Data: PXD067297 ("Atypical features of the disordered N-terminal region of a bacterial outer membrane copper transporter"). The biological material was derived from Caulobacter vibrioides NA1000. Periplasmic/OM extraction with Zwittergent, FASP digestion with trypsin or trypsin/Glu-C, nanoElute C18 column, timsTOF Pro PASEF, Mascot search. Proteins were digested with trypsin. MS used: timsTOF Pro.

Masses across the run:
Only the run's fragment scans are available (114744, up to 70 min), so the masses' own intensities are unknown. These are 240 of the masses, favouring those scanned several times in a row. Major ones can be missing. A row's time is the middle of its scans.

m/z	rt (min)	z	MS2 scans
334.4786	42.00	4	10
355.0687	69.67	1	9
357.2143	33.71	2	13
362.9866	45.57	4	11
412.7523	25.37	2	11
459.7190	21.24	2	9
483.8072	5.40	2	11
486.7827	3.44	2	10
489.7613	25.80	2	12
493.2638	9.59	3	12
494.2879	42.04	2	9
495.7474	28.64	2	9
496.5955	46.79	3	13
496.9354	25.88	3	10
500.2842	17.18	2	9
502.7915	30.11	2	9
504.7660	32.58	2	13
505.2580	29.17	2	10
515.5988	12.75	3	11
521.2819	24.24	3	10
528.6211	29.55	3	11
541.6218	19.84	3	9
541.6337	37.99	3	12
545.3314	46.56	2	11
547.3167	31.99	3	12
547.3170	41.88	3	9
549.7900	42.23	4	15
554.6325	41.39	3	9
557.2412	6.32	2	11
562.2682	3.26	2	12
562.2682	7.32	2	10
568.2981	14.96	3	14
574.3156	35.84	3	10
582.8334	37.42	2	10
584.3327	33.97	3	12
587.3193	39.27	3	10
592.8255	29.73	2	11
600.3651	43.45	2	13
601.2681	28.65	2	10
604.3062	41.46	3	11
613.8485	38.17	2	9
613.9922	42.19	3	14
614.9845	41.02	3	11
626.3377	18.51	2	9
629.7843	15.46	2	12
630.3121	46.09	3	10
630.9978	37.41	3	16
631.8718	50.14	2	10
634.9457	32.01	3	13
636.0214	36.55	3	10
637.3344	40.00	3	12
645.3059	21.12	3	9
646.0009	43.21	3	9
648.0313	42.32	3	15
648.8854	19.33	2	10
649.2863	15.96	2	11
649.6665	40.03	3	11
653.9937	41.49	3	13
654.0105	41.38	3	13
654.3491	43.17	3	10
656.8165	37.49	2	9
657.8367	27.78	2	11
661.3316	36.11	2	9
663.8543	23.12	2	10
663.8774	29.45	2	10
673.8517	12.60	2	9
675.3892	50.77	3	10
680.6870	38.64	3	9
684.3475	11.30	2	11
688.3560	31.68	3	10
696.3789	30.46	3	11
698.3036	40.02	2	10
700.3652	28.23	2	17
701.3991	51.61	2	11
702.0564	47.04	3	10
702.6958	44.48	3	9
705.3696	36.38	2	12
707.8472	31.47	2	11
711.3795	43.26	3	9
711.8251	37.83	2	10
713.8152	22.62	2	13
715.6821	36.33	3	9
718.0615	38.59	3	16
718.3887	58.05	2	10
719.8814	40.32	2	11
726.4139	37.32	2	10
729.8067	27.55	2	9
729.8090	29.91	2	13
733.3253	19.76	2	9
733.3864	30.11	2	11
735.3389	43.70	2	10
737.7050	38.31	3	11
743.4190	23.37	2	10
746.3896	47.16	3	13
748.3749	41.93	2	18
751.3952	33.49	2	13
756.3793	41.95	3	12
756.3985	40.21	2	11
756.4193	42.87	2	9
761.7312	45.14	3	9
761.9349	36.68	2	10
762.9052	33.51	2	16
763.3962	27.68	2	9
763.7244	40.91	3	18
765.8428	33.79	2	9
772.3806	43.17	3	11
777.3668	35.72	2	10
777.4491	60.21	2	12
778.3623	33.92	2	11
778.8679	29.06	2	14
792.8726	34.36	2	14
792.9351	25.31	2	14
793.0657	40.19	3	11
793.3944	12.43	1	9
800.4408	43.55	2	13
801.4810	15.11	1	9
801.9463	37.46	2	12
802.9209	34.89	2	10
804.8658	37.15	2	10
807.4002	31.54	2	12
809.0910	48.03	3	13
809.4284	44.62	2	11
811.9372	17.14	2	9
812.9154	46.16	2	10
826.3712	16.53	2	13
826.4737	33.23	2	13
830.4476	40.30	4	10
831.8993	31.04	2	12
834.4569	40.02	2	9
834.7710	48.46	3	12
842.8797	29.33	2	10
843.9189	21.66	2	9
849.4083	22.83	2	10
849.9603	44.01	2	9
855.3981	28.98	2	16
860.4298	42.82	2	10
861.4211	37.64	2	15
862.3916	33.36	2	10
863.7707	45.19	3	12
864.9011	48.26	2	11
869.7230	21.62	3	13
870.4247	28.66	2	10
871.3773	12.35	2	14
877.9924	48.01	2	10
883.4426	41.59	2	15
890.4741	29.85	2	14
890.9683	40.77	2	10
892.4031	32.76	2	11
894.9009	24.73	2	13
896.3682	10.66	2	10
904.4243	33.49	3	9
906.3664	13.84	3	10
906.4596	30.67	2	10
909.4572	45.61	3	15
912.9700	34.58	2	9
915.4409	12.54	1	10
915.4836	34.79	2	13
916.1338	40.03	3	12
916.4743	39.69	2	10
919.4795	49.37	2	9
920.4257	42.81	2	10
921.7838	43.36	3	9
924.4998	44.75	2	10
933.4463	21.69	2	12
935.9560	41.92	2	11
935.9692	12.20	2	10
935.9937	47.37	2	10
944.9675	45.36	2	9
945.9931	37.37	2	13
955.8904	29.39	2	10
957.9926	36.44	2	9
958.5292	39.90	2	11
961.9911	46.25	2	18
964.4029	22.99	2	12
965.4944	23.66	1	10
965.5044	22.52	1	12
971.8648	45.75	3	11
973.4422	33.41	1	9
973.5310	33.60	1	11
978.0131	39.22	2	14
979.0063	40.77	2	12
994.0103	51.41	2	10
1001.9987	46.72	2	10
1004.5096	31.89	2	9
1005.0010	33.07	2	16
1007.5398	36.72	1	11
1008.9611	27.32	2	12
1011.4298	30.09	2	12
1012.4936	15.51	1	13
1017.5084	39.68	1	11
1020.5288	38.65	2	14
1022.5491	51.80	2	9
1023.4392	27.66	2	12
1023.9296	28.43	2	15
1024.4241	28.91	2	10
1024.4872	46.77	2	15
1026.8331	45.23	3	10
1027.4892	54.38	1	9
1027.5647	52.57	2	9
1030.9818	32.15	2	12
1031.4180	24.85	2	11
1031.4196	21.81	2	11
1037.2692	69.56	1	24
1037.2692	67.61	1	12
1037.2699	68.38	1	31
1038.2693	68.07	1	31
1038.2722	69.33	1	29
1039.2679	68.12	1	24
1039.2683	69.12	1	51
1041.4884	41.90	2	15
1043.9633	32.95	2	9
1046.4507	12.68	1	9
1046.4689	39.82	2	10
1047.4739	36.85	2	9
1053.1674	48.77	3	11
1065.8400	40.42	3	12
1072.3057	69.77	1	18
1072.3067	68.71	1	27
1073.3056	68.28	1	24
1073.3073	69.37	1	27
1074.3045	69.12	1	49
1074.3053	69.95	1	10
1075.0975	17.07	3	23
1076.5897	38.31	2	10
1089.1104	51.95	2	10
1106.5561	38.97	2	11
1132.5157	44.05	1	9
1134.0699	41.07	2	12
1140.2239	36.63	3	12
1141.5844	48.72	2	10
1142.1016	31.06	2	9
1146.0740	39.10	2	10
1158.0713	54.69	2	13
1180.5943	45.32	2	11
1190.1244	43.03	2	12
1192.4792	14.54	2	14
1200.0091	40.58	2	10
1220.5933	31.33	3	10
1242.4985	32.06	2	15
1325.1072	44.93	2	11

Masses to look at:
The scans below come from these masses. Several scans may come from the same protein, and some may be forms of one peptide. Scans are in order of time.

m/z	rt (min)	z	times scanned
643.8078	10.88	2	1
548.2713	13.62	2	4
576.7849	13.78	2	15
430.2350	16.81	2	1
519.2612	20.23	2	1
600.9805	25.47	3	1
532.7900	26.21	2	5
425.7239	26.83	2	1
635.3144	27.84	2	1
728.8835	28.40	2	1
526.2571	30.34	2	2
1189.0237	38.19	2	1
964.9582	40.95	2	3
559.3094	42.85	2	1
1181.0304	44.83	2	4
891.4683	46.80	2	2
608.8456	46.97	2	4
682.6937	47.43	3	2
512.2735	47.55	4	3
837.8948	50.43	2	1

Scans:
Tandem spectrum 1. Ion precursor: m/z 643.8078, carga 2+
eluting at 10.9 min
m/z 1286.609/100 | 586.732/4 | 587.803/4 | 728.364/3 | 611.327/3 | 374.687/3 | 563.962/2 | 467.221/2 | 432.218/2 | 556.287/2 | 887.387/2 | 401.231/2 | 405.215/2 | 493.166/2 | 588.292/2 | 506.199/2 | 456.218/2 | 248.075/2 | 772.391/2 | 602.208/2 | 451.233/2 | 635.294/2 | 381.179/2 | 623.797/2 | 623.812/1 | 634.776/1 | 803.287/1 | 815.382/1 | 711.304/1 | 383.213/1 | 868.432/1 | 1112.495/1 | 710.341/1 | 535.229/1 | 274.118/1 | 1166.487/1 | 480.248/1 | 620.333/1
Peak identities: b2 274.118, p-NH3++ 635.294, b6-NH3 710.341, y6 728.364, b7 887.387, b9 1112.495, p 1286.609
Top candidate: IC[+57.0215]ERPAC[+57.0215]PQR, more likely than not, 75%
Source protein: MerR-family transcriptional regulator (CCNA_01840, A0A0H3C8X6), if the peptide is right

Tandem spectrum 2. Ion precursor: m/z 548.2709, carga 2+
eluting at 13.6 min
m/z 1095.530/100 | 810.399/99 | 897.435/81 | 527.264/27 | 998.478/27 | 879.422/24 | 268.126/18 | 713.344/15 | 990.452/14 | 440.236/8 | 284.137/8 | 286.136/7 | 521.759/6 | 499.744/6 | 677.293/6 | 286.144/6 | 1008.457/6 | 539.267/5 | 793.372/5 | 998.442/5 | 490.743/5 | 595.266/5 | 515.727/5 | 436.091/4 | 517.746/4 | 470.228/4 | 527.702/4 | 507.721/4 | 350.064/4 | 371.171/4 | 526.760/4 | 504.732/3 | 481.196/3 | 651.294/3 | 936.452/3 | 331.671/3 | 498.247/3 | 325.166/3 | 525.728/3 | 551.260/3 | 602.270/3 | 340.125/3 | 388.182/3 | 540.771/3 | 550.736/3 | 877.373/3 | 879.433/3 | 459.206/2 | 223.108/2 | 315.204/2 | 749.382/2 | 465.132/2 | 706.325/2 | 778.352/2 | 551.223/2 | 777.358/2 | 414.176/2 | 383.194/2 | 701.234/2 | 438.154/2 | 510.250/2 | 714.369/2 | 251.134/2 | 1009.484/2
Peak identities: b3-H2O 268.126, int(PW) 284.137, b3 286.136, int(SPW) 371.171, b4 383.194, b7-H2O++ 388.182, y3 440.236, y8-H2O++ 490.743, y8++ 499.744, y4-NH3 510.250, y4 527.264, p-H2O++ 539.267, b5-H2O 551.260, y5 713.344, b7 793.372, y6 810.399, y7-H2O 879.422, y7 897.435, y8 998.478, p 1095.530
Top candidate: PTSPWSHQR, almost certain, 99%
Source protein: AIM24 family protein (CCNA_01172, A0A0H3C5S8)

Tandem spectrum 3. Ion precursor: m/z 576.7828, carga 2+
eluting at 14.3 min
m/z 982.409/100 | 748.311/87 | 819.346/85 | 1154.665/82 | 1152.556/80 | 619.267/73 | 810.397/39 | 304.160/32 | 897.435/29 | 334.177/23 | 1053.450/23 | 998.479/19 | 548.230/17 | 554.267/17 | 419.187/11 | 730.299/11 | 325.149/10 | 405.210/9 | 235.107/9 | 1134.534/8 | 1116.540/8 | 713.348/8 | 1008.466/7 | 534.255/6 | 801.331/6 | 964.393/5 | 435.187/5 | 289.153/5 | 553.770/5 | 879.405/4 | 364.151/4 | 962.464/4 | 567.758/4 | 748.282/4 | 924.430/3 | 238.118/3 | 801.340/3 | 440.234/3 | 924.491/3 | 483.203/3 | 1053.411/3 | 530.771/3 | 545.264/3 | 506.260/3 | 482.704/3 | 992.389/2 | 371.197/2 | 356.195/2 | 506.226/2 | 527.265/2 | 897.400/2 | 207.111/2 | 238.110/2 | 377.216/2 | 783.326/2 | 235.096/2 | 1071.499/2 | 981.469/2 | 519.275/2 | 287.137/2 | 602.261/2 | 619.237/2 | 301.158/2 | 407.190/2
Peak identities: b2-H2O 238.118, b3-H2O 325.149, y3 440.234, y4 527.265, y5 713.348, y6 810.397, y7-H2O 879.405, y7 897.435, y8-NH3 981.469, y8 998.479, p 1152.556
Top candidate: [+57.0215]-PTSPWSHQR, less likely, 30%
Source protein: AIM24 family protein (CCNA_01172, A0A0H3C5S8), if the peptide is right

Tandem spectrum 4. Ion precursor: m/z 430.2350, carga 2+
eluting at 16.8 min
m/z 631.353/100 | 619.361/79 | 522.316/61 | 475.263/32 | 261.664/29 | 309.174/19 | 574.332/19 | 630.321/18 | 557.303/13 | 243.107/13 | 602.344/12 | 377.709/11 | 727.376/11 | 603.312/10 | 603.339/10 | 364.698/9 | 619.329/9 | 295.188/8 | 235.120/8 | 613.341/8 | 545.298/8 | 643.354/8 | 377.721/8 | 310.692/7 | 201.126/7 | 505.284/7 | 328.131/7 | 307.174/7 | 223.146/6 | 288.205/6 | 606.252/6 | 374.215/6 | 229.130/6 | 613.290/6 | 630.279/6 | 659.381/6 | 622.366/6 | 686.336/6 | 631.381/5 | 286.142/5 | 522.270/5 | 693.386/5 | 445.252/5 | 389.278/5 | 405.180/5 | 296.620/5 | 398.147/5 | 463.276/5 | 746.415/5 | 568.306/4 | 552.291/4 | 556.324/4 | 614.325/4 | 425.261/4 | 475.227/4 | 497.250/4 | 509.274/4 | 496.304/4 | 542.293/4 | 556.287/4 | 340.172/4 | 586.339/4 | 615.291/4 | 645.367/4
Peak identities: a2 201.126, y2-NH3 229.130, b3 286.142, y6-H2O++ 307.174, y3 374.215, y4 475.263, y5-H2O 556.324, y5-NH3 557.303, y5 574.332, y6-H2O 613.341, y6 631.353
Top candidate: DLGVTQAR, highly likely, 90%
Source protein: MerR-family transcriptional regulator (CCNA_01840, A0A0H3C8X6)

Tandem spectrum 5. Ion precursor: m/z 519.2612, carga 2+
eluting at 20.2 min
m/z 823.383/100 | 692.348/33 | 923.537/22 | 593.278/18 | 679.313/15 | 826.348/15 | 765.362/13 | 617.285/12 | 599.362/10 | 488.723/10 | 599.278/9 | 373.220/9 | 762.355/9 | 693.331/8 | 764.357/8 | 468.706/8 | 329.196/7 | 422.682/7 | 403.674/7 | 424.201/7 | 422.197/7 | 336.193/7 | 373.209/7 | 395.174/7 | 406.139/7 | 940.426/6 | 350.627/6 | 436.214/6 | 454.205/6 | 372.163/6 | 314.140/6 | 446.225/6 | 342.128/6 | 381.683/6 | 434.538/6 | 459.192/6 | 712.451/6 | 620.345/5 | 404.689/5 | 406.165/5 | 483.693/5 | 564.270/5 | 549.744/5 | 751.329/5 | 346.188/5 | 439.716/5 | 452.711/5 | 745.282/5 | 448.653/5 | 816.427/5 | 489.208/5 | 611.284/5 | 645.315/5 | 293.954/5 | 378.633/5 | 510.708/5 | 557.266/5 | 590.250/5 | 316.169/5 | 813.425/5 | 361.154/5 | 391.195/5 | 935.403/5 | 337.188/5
Peak identities: y4-H2O 446.225, y5 593.278, y6 692.348, y7 823.383
Top candidate: TLMVEETSK, highly likely, 90%
Source protein: MerR-family transcriptional regulator (CCNA_01840, A0A0H3C8X6)

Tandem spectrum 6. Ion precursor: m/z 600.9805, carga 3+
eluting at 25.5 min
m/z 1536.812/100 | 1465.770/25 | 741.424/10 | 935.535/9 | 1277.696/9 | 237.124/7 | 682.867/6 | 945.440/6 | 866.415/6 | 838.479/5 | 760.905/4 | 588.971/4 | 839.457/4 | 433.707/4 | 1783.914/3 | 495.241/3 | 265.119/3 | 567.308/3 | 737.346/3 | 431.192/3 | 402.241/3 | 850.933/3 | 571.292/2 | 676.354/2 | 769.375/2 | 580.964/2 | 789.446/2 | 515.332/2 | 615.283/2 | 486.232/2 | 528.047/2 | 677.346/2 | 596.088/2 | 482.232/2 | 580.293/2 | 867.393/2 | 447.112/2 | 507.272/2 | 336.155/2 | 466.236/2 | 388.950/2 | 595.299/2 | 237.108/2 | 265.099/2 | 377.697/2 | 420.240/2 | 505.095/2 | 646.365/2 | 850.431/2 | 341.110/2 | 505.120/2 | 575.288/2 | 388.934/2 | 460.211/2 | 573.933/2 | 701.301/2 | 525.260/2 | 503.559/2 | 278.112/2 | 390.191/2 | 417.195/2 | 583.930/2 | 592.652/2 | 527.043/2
Peak identities: a2 237.124, b2 265.119, b3 336.155, y3 402.241, b8++ 433.707, b9++ 482.232, y4 515.332, p-NH3+++ 595.299, y12++ 682.867, b7 737.346, y6 741.424, y7 838.479, y15++ 850.431, y15++ isotope 850.933, b8 866.415, y8 935.535, b9-H2O 945.440, y11 1277.696, y13 1465.770, y14 1536.812
Top candidate: TYATSGREPPPELLNR, almost certain, 99%
Source protein: Uncharacterized protein (CCNA_01717, A0A0H3C8N0)

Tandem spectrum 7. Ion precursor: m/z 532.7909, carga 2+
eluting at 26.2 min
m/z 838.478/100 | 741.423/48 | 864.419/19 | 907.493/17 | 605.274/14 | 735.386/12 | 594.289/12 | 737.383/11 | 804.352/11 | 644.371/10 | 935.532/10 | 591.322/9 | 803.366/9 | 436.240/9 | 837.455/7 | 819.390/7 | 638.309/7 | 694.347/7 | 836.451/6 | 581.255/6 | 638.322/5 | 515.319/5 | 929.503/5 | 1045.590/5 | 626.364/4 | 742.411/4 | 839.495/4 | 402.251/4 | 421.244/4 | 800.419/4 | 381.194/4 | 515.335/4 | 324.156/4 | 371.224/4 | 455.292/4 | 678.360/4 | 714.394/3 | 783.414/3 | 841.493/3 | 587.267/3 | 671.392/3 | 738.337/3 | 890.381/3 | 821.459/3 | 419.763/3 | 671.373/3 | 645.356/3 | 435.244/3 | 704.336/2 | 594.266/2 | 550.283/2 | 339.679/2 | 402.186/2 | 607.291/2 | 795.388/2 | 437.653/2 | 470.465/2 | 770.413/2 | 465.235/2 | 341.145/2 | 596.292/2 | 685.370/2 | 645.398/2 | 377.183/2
Against scan 6, this peptide measures about 736.35 Da lighter. Recurring here: that scan's y3, y4, y6, y7 and y8.
Peak identities: b3 324.156, y3 402.251, y4 515.335, y5-H2O 626.364, y5 644.371, y6 741.423, y7-NH3 821.459, y7 838.478, y8 935.532
Top candidate: EPPPELLNR, almost certain, 99%
Source protein: Uncharacterized protein (CCNA_01717, A0A0H3C8N0)

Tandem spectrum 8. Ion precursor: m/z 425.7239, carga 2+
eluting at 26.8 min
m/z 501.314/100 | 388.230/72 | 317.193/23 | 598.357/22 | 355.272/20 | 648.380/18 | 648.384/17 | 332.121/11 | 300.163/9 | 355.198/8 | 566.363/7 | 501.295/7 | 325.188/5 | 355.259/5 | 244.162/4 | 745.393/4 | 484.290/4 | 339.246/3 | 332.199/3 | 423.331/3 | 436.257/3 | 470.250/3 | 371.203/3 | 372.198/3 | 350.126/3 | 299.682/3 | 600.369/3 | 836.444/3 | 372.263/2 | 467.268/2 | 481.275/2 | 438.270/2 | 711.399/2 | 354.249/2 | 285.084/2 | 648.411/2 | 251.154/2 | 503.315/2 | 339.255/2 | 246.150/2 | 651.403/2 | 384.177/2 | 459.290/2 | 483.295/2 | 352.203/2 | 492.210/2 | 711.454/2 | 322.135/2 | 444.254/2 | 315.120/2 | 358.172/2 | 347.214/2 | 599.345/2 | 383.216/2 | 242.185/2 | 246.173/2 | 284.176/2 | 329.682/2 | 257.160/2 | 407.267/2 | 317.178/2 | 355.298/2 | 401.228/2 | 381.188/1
Peak identities: y3-NH3 300.163, y3 317.193, a3 322.135, b3-H2O 332.121, int(FLA) 332.199, y4-NH3 371.203, y4 388.230, y5-NH3 484.290, y5 501.314, y6 648.384
Top candidate: DSFLAAAR, almost certain, 99%
Source protein: AIM24 family protein (CCNA_01172, A0A0H3C5S8)
Apparently also in the isolation window: IKIPNLPEKPK, charge 3, m/z 426.27; its peaks: b2 242.185, b3 355.272, y3 372.263, b5 566.363, y5 598.357

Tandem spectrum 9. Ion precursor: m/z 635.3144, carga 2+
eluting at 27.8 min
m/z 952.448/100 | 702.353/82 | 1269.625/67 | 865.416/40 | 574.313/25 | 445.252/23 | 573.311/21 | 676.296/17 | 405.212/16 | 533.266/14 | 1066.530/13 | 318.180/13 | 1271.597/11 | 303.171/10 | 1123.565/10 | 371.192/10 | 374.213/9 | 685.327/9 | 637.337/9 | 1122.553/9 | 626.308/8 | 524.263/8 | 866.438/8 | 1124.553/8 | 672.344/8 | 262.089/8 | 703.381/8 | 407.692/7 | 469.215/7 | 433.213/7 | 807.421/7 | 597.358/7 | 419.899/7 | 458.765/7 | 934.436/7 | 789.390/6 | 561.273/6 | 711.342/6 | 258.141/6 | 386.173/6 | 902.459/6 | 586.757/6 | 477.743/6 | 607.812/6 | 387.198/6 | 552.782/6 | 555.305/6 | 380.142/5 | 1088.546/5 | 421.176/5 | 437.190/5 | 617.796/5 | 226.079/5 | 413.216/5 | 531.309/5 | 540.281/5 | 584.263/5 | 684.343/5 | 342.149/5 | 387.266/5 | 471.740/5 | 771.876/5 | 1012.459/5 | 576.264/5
Peak identities: b3 318.180, y3 374.213, int(SYE) 380.142, b4-H2O 387.198, b4 405.212, y7++ 433.213, y4 445.252, y9-H2O++ 524.263, y9++ 533.266, y10-H2O++ 552.782, y5 573.311, p-H2O++ 626.308, y6-H2O 684.343, y6-NH3 685.327, y6 702.353, y7 865.416, y8-H2O 934.436, y8 952.448, y10 1122.553, y10 isotope 1123.565, p 1269.625
Top candidate: FGISYEQAAQR, almost certain, 99%
Source protein: MerR-family transcriptional regulator (CCNA_01840, A0A0H3C8X6)

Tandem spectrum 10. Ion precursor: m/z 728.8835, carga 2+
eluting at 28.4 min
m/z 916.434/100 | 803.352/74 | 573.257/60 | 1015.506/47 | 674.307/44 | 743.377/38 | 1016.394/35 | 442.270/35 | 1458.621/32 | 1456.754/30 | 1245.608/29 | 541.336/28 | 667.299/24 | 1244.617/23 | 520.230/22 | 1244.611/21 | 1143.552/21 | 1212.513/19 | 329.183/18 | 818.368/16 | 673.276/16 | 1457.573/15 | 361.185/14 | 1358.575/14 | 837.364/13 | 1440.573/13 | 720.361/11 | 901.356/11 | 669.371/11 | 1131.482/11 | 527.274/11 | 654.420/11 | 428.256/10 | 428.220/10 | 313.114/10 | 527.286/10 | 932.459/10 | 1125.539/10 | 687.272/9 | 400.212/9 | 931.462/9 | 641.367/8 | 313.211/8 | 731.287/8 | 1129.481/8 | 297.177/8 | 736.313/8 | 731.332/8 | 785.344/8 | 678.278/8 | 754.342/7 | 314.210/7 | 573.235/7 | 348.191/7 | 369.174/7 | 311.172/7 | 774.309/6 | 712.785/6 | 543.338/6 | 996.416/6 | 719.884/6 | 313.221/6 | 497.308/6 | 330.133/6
Peak identities: int(VTQ-H2O) 311.172, b3 314.210, int(VTQ) 329.183, y3 361.185, b4 442.270, b5 541.336, y5 573.257, b6 654.420, y6 674.307, p-H2O++ 719.884, p-NH3++ 720.361, y7-H2O 785.344, y7 803.352, y8 916.434, y9 1015.506, y10-H2O 1125.539, y10 1143.552, y11 1244.611, y11 isotope 1245.608
Top candidate: IVTQVIETPDGER, almost certain, 99%
Source protein: MerR-family transcriptional regulator (CCNA_01840, A0A0H3C8X6)
Apparently also in the isolation window: NNTLDM[+15.9949]SFGQC[+57.0215]R, charge 2, m/z 729.80; its peaks: y4 520.230, y5 667.299, b9 996.416, y8 1016.394, y9 1129.481

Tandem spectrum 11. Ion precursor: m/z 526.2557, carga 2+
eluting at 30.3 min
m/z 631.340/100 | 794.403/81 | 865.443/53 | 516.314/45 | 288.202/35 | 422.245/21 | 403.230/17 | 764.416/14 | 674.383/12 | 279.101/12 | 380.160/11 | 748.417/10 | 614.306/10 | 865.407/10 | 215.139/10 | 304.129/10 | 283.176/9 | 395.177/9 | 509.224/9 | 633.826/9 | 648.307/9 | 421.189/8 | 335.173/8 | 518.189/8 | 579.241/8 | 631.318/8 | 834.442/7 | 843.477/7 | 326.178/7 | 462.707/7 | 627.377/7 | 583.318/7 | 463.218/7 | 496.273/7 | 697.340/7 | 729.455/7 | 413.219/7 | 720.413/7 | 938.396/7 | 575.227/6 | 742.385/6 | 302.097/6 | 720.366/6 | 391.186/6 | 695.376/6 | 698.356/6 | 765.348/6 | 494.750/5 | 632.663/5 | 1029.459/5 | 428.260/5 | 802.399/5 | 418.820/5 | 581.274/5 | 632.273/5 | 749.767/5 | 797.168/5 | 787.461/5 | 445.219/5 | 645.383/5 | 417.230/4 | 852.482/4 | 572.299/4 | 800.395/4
Peak identities: y2 288.202, y3 403.230, int(AYDL) 463.218, y4 516.314, b5-H2O 518.189, y5 631.340, y6 794.403, y7 865.443
Top candidate: ADAYDLDLR, almost certain, 99%
Source protein: MerR-family transcriptional regulator (CCNA_01840, A0A0H3C8X6)

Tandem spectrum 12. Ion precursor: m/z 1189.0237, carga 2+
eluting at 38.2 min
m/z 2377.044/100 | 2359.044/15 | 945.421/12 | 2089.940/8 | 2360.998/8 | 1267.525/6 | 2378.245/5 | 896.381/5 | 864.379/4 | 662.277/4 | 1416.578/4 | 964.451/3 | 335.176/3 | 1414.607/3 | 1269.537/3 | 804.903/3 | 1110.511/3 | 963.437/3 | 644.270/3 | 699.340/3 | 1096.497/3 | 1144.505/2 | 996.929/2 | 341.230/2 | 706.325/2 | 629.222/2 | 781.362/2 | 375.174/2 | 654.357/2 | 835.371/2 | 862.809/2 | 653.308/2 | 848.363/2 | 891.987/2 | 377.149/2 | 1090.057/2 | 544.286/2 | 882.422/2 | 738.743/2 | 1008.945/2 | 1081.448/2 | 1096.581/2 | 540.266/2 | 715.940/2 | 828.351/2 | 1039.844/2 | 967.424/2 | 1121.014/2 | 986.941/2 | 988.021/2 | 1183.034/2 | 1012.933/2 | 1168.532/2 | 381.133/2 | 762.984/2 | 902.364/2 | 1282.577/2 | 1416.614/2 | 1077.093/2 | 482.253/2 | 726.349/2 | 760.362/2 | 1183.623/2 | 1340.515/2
Peak identities: y3 335.176, int(QM[+15.9949]T) 377.149, y4 482.253, b6-H2O 644.270, y7 653.308, b6 662.277, y8 781.362, b8 864.379, y9 896.381, b9-H2O 945.421, b9 963.437, y10 967.424, y20-H2O++ 986.941, b10 1110.511, y14 1267.525, b12 1282.577, y15 1414.607, y21 2089.940, p 2377.044
Top candidate: DATVQM[+15.9949]TTVFGDGAADQGGGFMGK, almost certain, 99%
Source protein: AIM24 family protein (CCNA_01172, A0A0H3C5S8)

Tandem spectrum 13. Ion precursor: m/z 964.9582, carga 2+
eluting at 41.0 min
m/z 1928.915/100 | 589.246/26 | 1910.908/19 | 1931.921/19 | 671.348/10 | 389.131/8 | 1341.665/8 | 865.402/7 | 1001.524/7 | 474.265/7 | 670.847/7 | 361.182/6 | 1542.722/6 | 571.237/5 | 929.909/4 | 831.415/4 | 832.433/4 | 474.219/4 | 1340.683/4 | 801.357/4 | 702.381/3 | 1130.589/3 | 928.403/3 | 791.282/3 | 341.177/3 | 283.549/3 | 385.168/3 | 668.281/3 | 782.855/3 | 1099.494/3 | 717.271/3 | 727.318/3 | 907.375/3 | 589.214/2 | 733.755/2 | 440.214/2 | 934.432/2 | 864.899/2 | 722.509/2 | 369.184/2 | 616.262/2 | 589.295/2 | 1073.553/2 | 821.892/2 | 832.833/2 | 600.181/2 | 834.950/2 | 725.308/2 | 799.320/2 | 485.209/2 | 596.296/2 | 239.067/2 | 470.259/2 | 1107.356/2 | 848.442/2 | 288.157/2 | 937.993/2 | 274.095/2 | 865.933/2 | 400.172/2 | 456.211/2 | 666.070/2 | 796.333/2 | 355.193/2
Peak identities: b3 288.157, b4-H2O 341.177, y3 361.182, int(SADD) 389.131, b5-H2O 456.211, b5 474.219, y4 474.265, b6-H2O 571.237, b6 589.246, b7-H2O 668.281, y14++ 670.847, y14++ isotope 671.348, y6 702.381, b8-H2O 725.308, y7 831.415, y18++ 864.899, b11 928.403, y9 1001.524, y14 1340.683, p 1928.915
Top candidate: SLSADDPGGGAGLEEVLADR, highly likely, 90%
Source protein: MerR-family transcriptional regulator (CCNA_01840, A0A0H3C8X6)

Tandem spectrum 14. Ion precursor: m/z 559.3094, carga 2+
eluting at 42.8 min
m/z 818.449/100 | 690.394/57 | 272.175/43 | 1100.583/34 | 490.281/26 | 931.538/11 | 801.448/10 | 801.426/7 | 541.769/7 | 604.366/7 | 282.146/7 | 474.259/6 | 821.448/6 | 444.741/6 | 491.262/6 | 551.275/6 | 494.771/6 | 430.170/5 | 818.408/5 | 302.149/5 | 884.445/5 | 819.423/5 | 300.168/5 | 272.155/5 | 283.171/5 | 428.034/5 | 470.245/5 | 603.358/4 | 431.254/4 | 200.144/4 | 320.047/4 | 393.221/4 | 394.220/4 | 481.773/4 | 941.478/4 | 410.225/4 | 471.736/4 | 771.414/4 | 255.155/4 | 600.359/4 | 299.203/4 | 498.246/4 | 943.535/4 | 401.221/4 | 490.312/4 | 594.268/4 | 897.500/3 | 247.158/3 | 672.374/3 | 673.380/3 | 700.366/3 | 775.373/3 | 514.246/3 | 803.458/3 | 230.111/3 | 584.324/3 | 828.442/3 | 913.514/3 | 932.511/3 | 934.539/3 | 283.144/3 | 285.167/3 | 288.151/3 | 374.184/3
Peak identities: a2 272.175, b2 300.168, y3 393.221, y7-NH3++ 401.221, b3-H2O 410.225, y4 490.281, y5 603.358, y6-H2O 672.374, y6-NH3 673.380, y6 690.394, y7-NH3 801.426, y7 818.449, y8-H2O 913.514, y8 931.538
Top candidate: WIQSLPFAR, almost certain, 99%
Source protein: AIM24 family protein (CCNA_01172, A0A0H3C5S8)

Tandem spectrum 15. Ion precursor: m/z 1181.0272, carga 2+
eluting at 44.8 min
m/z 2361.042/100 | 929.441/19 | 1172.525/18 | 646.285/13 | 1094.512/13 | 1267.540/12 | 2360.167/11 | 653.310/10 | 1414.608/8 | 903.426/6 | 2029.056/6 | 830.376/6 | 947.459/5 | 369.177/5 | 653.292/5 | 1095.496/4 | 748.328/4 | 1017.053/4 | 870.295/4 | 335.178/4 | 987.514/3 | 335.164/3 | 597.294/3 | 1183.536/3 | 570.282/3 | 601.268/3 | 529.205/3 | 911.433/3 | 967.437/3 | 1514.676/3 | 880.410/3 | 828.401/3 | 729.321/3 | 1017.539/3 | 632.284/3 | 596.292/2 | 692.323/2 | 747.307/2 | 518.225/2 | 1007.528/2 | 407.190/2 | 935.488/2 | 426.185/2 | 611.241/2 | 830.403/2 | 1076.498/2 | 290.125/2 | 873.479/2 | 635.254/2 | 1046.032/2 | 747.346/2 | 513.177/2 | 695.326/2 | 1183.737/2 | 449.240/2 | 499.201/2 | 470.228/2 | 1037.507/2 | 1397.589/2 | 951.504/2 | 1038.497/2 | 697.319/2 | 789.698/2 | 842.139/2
Relative to scan 12, this peptide measures about 15.99 Da lighter. Shared peaks include scan 12's y3, y7, y10, y14 and y15. Moved by the same mass: scan 12's b6 to 646.285, b9 to 947.459, b10 to 1094.512.
Peak identities: y3 335.178, b4-H2O 369.177, int(TTVF) 449.240, y6 596.292, b6 646.285, y7 653.310, b7-H2O 729.321, b7 747.346, y16-H2O++ 748.328, b8-H2O 830.376, b9-H2O 929.441, b9 947.459, y10 967.437, b10-H2O 1076.498, b10 1094.512, y12 1095.496, p-NH3++ 1172.525, y14 1267.540, y15-NH3 1397.589, y15 1414.608
Top candidate: DATVQMTTVFGDGAADQGGGFMGK, highly likely, 90%
Source protein: AIM24 family protein (CCNA_01172, A0A0H3C5S8)

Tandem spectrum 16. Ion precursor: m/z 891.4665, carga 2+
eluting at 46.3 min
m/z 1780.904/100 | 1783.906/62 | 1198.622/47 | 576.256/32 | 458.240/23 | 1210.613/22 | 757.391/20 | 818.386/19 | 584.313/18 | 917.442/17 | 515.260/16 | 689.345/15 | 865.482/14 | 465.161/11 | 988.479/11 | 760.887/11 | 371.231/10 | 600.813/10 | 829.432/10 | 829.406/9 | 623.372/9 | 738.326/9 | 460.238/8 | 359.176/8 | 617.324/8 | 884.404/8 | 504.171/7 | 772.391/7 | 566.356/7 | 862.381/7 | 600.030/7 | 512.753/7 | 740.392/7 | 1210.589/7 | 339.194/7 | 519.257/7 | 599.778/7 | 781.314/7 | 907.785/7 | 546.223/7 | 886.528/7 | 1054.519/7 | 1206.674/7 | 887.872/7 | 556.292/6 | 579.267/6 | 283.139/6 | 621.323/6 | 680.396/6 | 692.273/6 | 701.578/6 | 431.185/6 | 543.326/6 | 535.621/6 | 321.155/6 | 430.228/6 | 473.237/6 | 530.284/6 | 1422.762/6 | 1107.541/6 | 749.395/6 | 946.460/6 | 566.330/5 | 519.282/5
Peak identities: int(ANP) 283.139, y5 576.256, b6 584.313, y6 689.345, y14-NH3++ 740.392, y7 818.386, b9 865.482, y8 917.442, y9 988.479, y11 1198.622, b12 1206.674
Top candidate: GLDIANPIAVEIGPSC[+57.0215]R, highly likely, 90%
Source protein: MerR-family transcriptional regulator (CCNA_01840, A0A0H3C8X6)

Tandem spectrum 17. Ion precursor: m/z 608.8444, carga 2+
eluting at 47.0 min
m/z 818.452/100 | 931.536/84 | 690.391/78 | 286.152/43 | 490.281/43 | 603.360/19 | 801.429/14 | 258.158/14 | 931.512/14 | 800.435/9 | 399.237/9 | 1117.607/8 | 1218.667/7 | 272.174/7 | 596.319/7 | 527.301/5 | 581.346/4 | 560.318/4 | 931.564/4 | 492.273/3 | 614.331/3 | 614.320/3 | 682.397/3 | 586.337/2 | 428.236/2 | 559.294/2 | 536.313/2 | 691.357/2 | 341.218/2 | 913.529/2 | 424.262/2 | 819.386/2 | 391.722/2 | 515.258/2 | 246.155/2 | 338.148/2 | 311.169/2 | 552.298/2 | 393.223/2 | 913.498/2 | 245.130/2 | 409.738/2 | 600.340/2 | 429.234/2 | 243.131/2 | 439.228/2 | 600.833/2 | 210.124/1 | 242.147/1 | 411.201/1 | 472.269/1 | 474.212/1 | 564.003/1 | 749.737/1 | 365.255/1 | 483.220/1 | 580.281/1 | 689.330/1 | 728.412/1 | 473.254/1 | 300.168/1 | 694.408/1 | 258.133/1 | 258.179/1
Relative to scan 14, the neutral mass is about 99.07 Da heavier. Recurring here: scan 14's y3, y4, y5, y6, y7 and y8. Shifted by that mass: scan 14's b2 to 399.237 (b3 here).
Peak identities: int(IQ) 242.147, y2 246.155, a2 258.158, int(WI-CO) 272.174, b2 286.152, int(WI) 300.168, y3 393.223, b3 399.237, y7++ 409.738, y4-H2O 472.269, y4-NH3 473.254, y4 490.281, int(WIQS) 515.258, b4 527.301, y5-NH3 586.337, b5-H2O 596.319, p-NH3++ 600.340, y5 603.360, b5 614.331, y6 690.391, y7-H2O 800.435, y7-NH3 801.429, y7 818.452, y8-H2O 913.529, y8 931.536, y9 1117.607
Top candidate: VWIQSLPFAR, almost certain, 99%
Source protein: AIM24 family protein (CCNA_01172, A0A0H3C5S8)

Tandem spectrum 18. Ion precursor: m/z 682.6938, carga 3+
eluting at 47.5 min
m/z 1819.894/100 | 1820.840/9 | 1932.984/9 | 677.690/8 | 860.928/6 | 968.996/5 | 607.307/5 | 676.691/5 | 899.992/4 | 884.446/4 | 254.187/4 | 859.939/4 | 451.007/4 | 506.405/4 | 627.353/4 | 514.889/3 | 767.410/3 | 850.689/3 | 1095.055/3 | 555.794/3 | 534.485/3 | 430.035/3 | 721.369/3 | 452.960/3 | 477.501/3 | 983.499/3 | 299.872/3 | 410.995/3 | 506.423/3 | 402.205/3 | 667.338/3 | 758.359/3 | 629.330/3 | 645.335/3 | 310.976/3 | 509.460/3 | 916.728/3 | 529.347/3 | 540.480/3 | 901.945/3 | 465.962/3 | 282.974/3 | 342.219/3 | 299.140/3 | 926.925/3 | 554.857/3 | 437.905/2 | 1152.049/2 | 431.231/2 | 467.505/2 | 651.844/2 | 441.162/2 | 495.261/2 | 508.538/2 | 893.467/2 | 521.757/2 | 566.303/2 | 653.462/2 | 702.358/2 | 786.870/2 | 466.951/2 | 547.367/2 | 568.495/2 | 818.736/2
Peak identities: y17+++ 607.307, p-H2O+++ 676.691, y16++ 859.939, y8 884.446, y17-NH3++ 901.945, y9 983.499, y17 1819.894, y18 1932.984
Top candidate: LITGESLFTTVFTHHGTGK, highly likely, 90%
Source protein: AIM24 family protein (CCNA_01172, A0A0H3C5S8)

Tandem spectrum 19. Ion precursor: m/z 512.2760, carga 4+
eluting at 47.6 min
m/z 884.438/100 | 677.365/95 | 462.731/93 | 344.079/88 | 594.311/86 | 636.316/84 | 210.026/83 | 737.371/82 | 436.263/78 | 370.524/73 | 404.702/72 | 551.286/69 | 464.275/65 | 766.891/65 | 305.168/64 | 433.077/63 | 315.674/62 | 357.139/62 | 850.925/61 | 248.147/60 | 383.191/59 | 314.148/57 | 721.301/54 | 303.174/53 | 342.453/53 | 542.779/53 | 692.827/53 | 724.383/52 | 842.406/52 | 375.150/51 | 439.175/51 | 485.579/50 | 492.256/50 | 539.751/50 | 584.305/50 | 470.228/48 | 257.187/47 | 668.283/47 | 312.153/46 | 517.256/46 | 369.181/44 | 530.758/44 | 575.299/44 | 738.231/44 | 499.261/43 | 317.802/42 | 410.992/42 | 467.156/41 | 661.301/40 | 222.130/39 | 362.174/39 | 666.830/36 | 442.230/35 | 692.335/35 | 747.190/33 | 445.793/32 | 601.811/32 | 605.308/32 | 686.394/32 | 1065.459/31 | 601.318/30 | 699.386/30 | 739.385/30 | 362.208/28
Peak identities: y4 362.208, y7++ 369.181, int(TGES) 375.150, y9++ 492.256, y5 499.261, y10++ 542.779, y11-H2O++ 584.305, b6 601.318, y6 636.316, y12++ 666.830, y7 737.371, y14++ 766.891, y16-H2O++ 850.925, y8 884.438
Top candidate: LITGESLFTTVFTHHGTGK, highly likely, 90%
Source protein: AIM24 family protein (CCNA_01172, A0A0H3C5S8)

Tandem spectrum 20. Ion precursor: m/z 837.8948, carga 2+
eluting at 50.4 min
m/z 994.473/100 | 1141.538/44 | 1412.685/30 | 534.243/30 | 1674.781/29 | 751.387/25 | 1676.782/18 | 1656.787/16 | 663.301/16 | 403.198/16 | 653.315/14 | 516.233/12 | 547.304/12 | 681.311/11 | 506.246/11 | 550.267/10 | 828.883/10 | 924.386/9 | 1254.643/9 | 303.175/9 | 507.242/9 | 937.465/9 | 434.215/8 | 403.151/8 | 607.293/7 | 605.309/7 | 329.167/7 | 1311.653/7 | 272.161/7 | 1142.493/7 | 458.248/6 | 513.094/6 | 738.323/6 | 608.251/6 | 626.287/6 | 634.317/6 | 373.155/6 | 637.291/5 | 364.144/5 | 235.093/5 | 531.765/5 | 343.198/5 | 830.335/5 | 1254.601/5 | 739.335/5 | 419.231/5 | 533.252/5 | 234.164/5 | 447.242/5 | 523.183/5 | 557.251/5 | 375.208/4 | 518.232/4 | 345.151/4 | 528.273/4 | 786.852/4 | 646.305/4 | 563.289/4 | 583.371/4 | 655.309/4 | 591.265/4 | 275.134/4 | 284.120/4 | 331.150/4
Peak identities: a2 235.093, int(TGL) 272.161, y2 303.175, b4-H2O 403.151, int(MTGL) 403.198, y3 434.215, a5 506.246, b5-H2O 516.233, b5 534.243, y4 547.304, a6 653.315, b6-H2O 663.301, b6 681.311, b7 738.323, y6 751.387, p-H2O++ 828.883, b9 924.386, y8 937.465, y9 994.473, y10 1141.538, y11 1254.643, y12 1311.653, y13 1412.685, p 1674.781
Top candidate: MMTGLFGGEGFIMQR, almost certain, 99%
Source protein: AIM24 family protein (CCNA_01172, A0A0H3C5S8)

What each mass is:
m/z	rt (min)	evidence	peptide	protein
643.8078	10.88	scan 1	IC[+57.0215]ERPAC[+57.0215]PQR (uncertain)	MerR-family transcriptional regulator (A0A0H3C8X6), if the peptide is right
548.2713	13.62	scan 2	PTSPWSHQR	AIM24 family protein (A0A0H3C5S8)
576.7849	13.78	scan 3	[+57.0215]-PTSPWSHQR (only a guess)	AIM24 family protein (A0A0H3C5S8), if the peptide is right
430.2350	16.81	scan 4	DLGVTQAR	MerR-family transcriptional regulator (A0A0H3C8X6)
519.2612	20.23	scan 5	TLMVEETSK	MerR-family transcriptional regulator (A0A0H3C8X6)
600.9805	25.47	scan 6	TYATSGREPPPELLNR	Uncharacterized protein (A0A0H3C8N0)
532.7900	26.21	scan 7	EPPPELLNR	Uncharacterized protein (A0A0H3C8N0)
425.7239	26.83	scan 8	DSFLAAAR	AIM24 family protein (A0A0H3C5S8)
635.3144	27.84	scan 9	FGISYEQAAQR	MerR-family transcriptional regulator (A0A0H3C8X6)
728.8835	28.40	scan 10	IVTQVIETPDGER	MerR-family transcriptional regulator (A0A0H3C8X6)
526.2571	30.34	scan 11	ADAYDLDLR	MerR-family transcriptional regulator (A0A0H3C8X6)
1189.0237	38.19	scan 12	DATVQM[+15.9949]TTVFGDGAADQGGGFMGK	AIM24 family protein (A0A0H3C5S8)
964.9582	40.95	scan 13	SLSADDPGGGAGLEEVLADR	MerR-family transcriptional regulator (A0A0H3C8X6)
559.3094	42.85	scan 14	WIQSLPFAR	AIM24 family protein (A0A0H3C5S8)
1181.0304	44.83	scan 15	DATVQMTTVFGDGAADQGGGFMGK	AIM24 family protein (A0A0H3C5S8)
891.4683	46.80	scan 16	GLDIANPIAVEIGPSC[+57.0215]R	MerR-family transcriptional regulator (A0A0H3C8X6)
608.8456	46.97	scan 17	VWIQSLPFAR	AIM24 family protein (A0A0H3C5S8)
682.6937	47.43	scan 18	LITGESLFTTVFTHHGTGK	AIM24 family protein (A0A0H3C5S8)
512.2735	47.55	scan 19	LITGESLFTTVFTHHGTGK	AIM24 family protein (A0A0H3C5S8)
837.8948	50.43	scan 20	MMTGLFGGEGFIMQR	AIM24 family protein (A0A0H3C5S8)

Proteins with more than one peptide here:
- Scans 2, 8, 12, 14, 15, 17, 18, 19 and 20: 7 peptides of AIM24 family protein (CCNA_01172, A0A0H3C5S8). These scans cover residues 7-15, 56-79, 87-105, 135-142, 154-168 and 239-248 of its 280 residues. Scan 3 may belong here too.
- Scans 4, 5, 9, 10, 11, 13 and 16: 7 peptides of MerR-family transcriptional regulator (CCNA_01840, A0A0H3C8X6). These scans cover residues 25-32, 63-91, 308-318, 376-388, 429-445 and 463-471 of its 480 residues. Scan 1 may belong here too.
- Scans 6 and 7: 2 peptides of Uncharacterized protein (CCNA_01717, A0A0H3C8N0). These scans cover residues 41-56 of its 136 residues.